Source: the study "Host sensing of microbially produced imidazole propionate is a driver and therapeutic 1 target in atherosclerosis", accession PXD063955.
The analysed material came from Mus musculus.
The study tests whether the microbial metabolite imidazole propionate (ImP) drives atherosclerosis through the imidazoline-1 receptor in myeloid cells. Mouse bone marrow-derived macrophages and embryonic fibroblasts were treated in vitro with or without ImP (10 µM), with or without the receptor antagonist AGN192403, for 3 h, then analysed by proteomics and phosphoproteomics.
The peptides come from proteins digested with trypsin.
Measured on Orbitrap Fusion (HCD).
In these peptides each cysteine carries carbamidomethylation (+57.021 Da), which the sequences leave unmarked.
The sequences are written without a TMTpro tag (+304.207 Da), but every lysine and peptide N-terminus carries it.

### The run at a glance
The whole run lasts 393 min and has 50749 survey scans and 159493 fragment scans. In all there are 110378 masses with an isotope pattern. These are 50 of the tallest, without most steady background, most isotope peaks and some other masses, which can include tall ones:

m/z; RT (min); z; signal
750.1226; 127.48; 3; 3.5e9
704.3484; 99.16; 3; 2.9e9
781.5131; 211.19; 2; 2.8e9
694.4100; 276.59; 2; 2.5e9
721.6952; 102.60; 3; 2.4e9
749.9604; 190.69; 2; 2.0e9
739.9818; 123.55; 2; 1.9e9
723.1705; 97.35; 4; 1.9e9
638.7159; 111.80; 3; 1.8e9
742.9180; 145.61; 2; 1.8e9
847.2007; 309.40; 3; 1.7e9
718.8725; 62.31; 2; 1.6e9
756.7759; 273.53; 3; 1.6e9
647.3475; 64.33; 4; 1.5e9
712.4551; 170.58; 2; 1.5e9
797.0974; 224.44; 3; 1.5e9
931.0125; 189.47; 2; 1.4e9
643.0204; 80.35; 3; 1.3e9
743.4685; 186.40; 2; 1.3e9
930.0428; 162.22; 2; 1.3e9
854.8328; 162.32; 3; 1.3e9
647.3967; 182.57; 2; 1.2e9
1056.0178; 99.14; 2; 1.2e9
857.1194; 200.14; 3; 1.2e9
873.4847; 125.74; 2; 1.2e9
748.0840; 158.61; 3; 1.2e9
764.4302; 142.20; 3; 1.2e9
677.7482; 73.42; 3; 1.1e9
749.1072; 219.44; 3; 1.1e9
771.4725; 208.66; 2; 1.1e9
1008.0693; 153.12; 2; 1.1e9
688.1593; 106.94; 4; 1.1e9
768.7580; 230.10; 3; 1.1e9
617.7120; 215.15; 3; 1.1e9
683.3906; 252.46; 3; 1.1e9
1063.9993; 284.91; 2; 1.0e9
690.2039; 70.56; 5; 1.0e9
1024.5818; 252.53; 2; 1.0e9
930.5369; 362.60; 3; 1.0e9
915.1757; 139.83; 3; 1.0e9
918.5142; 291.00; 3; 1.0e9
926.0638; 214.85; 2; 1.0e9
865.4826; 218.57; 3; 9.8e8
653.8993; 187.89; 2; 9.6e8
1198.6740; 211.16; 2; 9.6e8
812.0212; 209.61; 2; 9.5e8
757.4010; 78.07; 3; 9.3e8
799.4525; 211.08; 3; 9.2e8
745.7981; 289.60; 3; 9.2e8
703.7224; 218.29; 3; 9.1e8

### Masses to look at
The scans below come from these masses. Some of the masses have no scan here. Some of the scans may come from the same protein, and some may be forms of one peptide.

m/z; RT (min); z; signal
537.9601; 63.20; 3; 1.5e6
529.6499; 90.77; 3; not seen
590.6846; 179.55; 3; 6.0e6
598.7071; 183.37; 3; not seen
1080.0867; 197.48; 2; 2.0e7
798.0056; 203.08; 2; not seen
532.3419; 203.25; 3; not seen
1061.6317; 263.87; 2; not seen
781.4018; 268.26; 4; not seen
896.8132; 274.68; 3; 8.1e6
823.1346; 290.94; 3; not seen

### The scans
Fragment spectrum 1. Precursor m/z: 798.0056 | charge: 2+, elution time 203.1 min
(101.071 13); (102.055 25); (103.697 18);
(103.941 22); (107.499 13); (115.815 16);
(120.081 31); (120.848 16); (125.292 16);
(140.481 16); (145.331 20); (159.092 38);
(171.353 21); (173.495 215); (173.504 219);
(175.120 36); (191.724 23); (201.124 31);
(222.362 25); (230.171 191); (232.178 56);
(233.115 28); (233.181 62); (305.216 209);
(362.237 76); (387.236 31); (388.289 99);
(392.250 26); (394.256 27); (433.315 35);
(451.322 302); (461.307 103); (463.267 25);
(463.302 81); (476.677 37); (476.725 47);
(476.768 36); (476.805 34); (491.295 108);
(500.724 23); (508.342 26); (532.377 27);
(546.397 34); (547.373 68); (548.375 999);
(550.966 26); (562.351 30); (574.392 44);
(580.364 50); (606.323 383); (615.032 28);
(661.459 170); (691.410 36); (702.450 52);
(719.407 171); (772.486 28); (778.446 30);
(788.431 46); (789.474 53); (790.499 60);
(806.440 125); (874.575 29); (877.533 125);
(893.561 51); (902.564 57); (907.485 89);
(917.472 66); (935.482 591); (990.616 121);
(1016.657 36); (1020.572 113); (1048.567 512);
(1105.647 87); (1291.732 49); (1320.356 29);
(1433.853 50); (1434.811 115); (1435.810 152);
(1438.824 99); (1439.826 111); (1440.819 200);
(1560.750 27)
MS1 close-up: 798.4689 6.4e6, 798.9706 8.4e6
Annotated peaks:
451.322,y1
305.216,intact tag
461.307,b2
362.237,b1
902.564,b6
789.474,b5
702.450,b4
893.561,y5
580.364,y2
574.392,b3
433.315,a2
546.397,a3
562.351,y2-H2O
874.575,a6
102.055,immonium E
101.071,immonium Q
Peptide candidates:
- GVLQSLIEK, probability 90%
Probable second peptide in the scan: WDLSELPK, charge 2, m/z 798.47; its peaks: y2 548.375, b2 606.323, y3 661.459, b3 719.407, y4 790.499, b4 806.440, y5 877.533, b5 935.482, y6 990.616, b6 1048.567, y7 1105.647

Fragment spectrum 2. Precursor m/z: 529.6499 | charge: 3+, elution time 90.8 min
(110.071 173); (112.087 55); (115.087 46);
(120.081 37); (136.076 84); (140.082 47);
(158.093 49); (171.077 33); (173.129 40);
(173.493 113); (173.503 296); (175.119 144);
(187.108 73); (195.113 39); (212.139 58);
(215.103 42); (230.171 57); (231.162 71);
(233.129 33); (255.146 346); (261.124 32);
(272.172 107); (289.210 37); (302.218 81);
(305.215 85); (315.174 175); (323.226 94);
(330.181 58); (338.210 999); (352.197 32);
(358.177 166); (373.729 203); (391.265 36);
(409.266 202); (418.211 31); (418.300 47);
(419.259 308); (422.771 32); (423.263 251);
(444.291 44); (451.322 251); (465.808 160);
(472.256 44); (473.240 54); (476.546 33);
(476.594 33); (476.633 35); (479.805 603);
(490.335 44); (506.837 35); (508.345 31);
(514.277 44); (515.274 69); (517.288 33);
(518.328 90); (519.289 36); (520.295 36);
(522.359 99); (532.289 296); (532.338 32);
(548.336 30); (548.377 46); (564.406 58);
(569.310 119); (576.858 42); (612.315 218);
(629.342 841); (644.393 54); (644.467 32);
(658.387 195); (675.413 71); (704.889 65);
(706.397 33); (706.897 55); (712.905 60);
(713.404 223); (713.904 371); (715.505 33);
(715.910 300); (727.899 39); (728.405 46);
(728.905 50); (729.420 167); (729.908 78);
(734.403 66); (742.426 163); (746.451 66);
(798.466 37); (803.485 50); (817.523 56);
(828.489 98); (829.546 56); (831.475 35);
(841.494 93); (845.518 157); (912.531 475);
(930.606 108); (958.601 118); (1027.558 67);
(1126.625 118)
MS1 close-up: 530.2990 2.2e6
Annotated peaks:
912.531,y5
451.322,y1
729.420,b4-NH3
841.494,y4
305.215,intact tag
136.076,immonium Y
675.413,b3
746.451,b4
418.300,b1
Peptide candidates:
- LQEAQVYK, probability 75%

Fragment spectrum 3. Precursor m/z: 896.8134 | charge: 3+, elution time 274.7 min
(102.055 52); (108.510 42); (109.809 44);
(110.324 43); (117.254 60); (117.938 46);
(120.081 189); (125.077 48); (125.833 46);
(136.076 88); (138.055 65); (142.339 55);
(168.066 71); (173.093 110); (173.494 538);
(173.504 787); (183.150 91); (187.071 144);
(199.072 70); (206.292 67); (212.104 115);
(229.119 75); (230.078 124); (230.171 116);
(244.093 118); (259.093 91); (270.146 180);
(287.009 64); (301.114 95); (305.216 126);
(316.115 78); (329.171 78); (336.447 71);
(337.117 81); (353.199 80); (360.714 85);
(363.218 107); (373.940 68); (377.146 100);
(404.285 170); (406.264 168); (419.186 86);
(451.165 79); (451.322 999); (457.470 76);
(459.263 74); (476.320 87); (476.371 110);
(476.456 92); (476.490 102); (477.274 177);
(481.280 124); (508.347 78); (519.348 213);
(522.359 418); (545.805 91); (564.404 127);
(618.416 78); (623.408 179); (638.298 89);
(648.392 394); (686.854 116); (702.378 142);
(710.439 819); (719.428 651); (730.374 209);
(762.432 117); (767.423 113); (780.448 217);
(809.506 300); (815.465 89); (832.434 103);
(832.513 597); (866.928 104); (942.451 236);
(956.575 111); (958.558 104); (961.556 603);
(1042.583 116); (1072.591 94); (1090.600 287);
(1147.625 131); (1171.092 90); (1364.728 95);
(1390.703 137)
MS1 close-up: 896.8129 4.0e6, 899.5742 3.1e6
Annotated peaks:
451.322,y1
710.439,y4
719.428,b4
961.556,b6
832.513,b5
522.359,y2
648.392,b3
809.506,y5
1090.600,b7
519.348,b2
120.081,immonium F
623.408,y3
406.264,b1
187.071,internal-EG
1390.703,b11
1147.625,b8
305.216,intact tag
230.078,internal-ND
244.093,internal-EGG
956.575,y6
173.093,internal-TA
377.146,internal-NDF
301.114,internal-EGGG
1072.591,b7-H2O
259.093,internal-EE
316.115,internal-EEG
102.055,immonium E
Peptide candidates:
- TLEALEEGGGELNDFVSTAK, probability 99%

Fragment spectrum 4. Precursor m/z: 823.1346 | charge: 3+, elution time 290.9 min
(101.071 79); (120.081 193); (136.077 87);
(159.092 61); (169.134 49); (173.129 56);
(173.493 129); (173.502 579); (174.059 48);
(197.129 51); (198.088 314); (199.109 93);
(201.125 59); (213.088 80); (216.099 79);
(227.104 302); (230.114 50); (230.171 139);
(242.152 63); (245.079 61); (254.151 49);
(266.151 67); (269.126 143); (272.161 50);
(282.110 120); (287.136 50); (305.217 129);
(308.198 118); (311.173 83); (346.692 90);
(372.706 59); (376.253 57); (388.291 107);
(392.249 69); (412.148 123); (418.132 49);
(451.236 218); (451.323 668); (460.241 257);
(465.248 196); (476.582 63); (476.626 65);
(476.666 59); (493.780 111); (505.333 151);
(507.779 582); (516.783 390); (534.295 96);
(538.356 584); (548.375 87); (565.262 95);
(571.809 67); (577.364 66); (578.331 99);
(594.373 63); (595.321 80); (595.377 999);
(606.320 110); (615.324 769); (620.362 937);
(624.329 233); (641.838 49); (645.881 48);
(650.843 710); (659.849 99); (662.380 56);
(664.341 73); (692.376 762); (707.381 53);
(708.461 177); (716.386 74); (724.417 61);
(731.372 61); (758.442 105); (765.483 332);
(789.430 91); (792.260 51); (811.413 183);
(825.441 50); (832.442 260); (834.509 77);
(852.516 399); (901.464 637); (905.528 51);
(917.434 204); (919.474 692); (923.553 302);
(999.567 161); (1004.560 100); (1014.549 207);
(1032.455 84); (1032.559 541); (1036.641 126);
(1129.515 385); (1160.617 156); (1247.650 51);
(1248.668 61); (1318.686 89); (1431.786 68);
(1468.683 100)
Annotated peaks:
595.377,y3
620.362,b3
919.474,b6
451.323,y1
901.464,b6-H2O
538.356,y2
1032.559,b7
852.516,y6
765.483,y5
198.088,internal-QS-H2O
923.553,y7
832.442,b5
1014.549,b7-H2O
708.461,y4
1160.617,b8
505.333,b2
269.126,internal-QSA-H2O
305.217,intact tag
1036.641,y8
1004.560,a7
1318.686,b10
213.088,internal-DP
101.071,immonium Q
216.099,internal-QS
834.509,y6-H2O
392.249,b1
1431.786,b11
577.364,y3-H2O
242.152,internal-IQ
201.125,internal-SI
173.129,internal-SI-CO
1247.650,b9
287.136,internal-QSA
272.161,internal-SAL
254.151,internal-SAL-H2O
645.881,y11-NH3^2
Peptide candidates:
- SIDPDSIQSALLASGLGSK, probability 99%

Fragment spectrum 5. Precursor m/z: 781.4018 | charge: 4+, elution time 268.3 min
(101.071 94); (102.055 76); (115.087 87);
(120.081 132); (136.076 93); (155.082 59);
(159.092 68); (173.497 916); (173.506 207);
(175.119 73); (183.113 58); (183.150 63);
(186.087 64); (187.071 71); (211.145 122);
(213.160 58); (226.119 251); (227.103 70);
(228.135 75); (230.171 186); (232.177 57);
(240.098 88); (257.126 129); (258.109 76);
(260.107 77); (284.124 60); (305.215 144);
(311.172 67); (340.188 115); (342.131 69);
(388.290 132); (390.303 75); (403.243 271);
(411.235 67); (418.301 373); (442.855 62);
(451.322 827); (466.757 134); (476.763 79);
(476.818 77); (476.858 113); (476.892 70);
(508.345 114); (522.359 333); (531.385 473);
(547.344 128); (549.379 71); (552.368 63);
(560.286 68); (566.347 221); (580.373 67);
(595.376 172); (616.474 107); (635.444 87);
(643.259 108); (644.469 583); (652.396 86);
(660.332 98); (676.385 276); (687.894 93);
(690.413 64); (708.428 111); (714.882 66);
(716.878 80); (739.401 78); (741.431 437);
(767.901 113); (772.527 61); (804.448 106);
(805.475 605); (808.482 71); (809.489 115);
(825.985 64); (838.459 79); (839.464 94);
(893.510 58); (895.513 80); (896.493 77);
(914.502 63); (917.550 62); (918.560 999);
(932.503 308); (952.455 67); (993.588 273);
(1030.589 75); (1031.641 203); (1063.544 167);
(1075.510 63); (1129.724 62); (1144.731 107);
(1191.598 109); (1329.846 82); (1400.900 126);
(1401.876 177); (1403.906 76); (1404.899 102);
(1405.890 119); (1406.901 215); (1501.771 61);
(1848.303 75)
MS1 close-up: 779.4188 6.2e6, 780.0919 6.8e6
Annotated peaks:
451.322,y1
805.475,y5
522.359,y2
932.503,b5
676.385,b3
403.243,y5^2
1063.544,b6
305.215,intact tag
547.344,b2
708.428,y4
1191.598,b7
804.448,b4
101.071,immonium Q
240.098,internal-GEA-H2O
102.055,immonium E
258.109,internal-GEA
1030.589,y7
690.413,y4-H2O
914.502,b5-H2O
284.124,internal-PGE
Peptide candidates:
- ELEQQMQQILDDTSEPQPGEAK, probability 99%

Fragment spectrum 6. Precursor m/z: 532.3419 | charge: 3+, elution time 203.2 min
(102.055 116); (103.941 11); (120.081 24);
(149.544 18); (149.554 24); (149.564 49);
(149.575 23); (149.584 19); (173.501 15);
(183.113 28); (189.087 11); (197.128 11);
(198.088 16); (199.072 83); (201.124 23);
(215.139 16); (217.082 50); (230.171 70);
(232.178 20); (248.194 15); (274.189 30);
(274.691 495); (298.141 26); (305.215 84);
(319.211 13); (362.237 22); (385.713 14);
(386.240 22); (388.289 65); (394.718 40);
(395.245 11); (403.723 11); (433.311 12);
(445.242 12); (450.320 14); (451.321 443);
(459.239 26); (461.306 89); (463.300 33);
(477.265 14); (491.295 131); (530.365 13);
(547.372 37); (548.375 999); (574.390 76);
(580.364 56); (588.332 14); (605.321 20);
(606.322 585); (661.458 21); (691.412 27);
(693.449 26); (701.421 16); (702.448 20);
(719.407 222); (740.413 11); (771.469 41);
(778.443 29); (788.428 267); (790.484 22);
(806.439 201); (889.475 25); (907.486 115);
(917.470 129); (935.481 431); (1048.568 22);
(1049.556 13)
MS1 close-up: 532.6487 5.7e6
The same neutral mass as scan 1, at another charge and at about the same time. Recurring here: that scan's b1, b2, b3, b4, y1 and y2.
Annotated peaks:
451.321,y1
102.055,immonium E
461.306,b2
305.215,intact tag
574.390,b3
580.364,y2
771.469,b5-H2O
693.449,y3
362.237,b1
702.448,b4
433.311,a2
Peptide candidates:
- GVLQSLIEK, probability 90%
Probable second peptide in the scan: WDLSELPK, charge 3, m/z 532.65; its peaks: y2 548.375, b2 606.322, y3 661.458, b3 719.407, b4 806.439, b5 935.481, b6 1048.568

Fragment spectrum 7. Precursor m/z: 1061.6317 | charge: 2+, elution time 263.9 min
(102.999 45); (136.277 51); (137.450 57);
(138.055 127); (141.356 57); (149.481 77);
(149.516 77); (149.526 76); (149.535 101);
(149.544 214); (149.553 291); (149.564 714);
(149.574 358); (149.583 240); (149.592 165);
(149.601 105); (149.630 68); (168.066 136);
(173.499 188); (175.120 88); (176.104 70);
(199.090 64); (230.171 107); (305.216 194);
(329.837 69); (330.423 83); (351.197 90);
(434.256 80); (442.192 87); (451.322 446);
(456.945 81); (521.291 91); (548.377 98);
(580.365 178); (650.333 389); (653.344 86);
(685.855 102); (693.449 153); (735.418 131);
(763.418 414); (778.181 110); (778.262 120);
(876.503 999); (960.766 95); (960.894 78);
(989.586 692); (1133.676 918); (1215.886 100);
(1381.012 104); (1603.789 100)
Annotated peaks:
876.503,b5
1133.676,y7
989.586,b6
451.322,y1
763.418,b4
650.333,b3
305.216,intact tag
580.365,y2
693.449,y3
735.418,a4
521.291,b2
Peptide candidates:
- SEEILIPTEIIEK, probability 99%

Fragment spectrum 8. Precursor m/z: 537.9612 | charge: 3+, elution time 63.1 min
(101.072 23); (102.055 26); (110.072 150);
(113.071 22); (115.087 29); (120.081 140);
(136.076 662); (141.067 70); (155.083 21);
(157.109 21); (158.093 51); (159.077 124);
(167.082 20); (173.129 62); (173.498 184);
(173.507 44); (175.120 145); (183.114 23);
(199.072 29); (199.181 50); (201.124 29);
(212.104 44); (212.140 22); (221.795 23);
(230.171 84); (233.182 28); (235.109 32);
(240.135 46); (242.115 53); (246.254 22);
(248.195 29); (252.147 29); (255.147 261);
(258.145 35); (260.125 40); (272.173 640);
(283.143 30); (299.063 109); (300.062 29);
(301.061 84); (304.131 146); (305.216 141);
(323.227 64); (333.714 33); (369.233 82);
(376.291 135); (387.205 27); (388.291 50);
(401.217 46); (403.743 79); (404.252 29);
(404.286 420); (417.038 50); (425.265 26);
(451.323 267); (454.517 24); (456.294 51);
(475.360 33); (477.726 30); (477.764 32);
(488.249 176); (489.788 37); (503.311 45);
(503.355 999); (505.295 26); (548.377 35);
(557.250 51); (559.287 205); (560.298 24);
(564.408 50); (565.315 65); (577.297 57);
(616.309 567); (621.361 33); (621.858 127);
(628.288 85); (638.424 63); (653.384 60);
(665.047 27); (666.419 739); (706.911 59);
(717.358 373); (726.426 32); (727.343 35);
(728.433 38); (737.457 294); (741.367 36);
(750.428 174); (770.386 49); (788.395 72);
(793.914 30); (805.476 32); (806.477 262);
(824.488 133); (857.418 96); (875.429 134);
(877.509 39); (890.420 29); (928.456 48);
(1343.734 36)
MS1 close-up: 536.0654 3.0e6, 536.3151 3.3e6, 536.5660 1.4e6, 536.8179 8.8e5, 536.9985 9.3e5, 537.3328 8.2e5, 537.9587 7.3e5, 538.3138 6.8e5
Annotated peaks:
503.355,b2
666.419,b3
136.076,immonium Y
272.173,y2
616.309,y6
404.286,b1
717.358,y7
737.457,b4
806.477,b5-H2O
255.147,y2-NH3
559.287,y5
488.249,y4
175.120,y1
305.216,intact tag
376.291,a1
875.429,y9
824.488,b5
159.077,internal-AS
857.418,y9-H2O
788.395,y8
141.067,internal-AS-H2O
638.424,a3
242.115,internal-SAT-H2O
158.093,y1-NH3
770.386,y8-H2O
928.456,y10-H2O
401.217,y3
260.125,internal-SAT
877.509,b6-H2O
475.360,a2
235.109,internal-YA
102.055,immonium E
157.109,y1-H2O
Peptide candidates:
- VVYASATGASEPR, probability 99%

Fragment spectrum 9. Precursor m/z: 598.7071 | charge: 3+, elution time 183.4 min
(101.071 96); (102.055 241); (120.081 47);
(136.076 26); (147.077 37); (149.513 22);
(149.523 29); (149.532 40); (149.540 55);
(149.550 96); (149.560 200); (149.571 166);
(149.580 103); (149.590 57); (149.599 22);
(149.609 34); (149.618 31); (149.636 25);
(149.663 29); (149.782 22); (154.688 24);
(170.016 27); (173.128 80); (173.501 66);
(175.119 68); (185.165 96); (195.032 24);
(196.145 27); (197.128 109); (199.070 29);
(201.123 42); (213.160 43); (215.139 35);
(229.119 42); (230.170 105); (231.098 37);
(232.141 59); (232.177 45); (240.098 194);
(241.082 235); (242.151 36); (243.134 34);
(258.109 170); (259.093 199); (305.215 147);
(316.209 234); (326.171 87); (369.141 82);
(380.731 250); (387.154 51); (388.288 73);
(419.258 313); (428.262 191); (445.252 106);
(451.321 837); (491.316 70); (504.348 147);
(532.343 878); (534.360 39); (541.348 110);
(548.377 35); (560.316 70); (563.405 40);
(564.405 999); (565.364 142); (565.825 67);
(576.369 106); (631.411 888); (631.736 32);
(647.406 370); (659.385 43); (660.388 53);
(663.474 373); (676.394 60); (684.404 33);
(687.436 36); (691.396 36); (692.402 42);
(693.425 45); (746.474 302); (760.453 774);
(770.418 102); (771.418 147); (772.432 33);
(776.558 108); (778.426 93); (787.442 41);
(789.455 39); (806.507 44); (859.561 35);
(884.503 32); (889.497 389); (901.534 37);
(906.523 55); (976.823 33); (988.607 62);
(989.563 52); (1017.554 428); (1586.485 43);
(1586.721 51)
Annotated peaks:
451.321,y1
647.406,b4
746.474,b5
102.055,immonium E
305.215,intact tag
565.364,y2
576.369,b3
101.071,immonium Q
988.607,b7
676.394,y3-NH3
693.425,y3
806.507,y4
859.561,b6
548.377,a3
Peptide candidates:
- TGLAVLELQNK, probability 95%
Probable second peptide in the scan: NIVEEQLVLK, charge 3, m/z 598.37; its peaks: b2 532.343, y2 564.405, b3 631.411, y3 663.474, b4 760.453, y4 776.558, b5 889.497, b6 1017.554

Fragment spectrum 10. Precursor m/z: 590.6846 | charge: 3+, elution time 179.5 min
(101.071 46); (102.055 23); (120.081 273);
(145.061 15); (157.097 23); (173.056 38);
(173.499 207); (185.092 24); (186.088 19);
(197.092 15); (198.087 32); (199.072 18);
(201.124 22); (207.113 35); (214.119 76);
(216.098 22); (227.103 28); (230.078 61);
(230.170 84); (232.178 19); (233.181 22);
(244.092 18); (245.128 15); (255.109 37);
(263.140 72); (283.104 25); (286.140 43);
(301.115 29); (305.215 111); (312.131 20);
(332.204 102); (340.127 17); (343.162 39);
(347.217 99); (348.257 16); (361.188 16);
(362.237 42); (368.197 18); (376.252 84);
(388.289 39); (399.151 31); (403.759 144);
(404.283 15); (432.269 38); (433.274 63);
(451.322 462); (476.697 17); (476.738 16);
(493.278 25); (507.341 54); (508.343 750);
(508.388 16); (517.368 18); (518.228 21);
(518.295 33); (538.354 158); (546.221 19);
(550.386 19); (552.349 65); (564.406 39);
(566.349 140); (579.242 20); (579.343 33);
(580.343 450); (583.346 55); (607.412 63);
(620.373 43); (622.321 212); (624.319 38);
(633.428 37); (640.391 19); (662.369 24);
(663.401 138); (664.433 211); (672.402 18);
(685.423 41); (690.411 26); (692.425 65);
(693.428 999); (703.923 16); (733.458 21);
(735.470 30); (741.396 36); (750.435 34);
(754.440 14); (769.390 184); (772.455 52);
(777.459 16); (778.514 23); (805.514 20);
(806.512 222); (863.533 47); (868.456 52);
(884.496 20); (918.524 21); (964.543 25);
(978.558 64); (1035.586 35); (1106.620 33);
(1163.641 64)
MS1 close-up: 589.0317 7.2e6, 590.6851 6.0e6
Annotated peaks:
693.428,b4
508.343,y2
451.322,y1
580.343,b3
120.081,immonium F
806.512,b5
664.433,y4
305.215,intact tag
376.252,b1
214.119,internal-GVG
552.349,a3
1163.641,b10
978.558,b7
607.412,y3
433.274,b2
230.078,internal-GDG
863.533,b6
286.140,internal-IGD
343.162,internal-IGDG
173.056,internal-GD
1035.586,b8
1106.620,b9
735.470,y5
301.115,internal-GDGA
964.543,y8
157.097,internal-GV
778.514,a5
186.088,internal-GAG
244.092,internal-DGA
348.257,a1
145.061,internal-GD-CO
Peptide candidates:
- AGFLIGDGAGVGK, probability 99%

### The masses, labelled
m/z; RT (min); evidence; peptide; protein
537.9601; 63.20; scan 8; VVYASATGASEPR; Sbno1 (or a close relative)
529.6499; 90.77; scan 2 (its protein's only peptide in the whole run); LQEAQVYK (uncertain); Ttc9c, if the peptide is right (rests on one peptide)
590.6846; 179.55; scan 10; AGFLIGDGAGVGK; Sbno1 (or a close relative)
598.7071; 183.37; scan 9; TGLAVLELQNK; Sbno1
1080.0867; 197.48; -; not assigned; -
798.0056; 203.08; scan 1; GVLQSLIEK; Sbno1
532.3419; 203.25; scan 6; GVLQSLIEK; Sbno1
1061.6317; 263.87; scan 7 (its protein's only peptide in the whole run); SEEILIPTEIIEK; Zc3h7a (rests on one peptide)
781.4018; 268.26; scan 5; ELEQQMQQILDDTSEPQPGEAK; Cpt1a
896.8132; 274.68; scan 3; TLEALEEGGGELNDFVSTAK; Sbno1
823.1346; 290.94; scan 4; SIDPDSIQSALLASGLGSK; Sbno1

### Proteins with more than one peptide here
- Scans 1, 3, 4, 6, 8, 9 and 10: 6 peptides of Protein strawberry notch homolog 1 (Sbno1, Q689Z5). These scans cover residues 313-325, 453-463, 469-481, 637-665 and 791-809 of its 1390 residues. 2 of the peptides could also come from a close relative.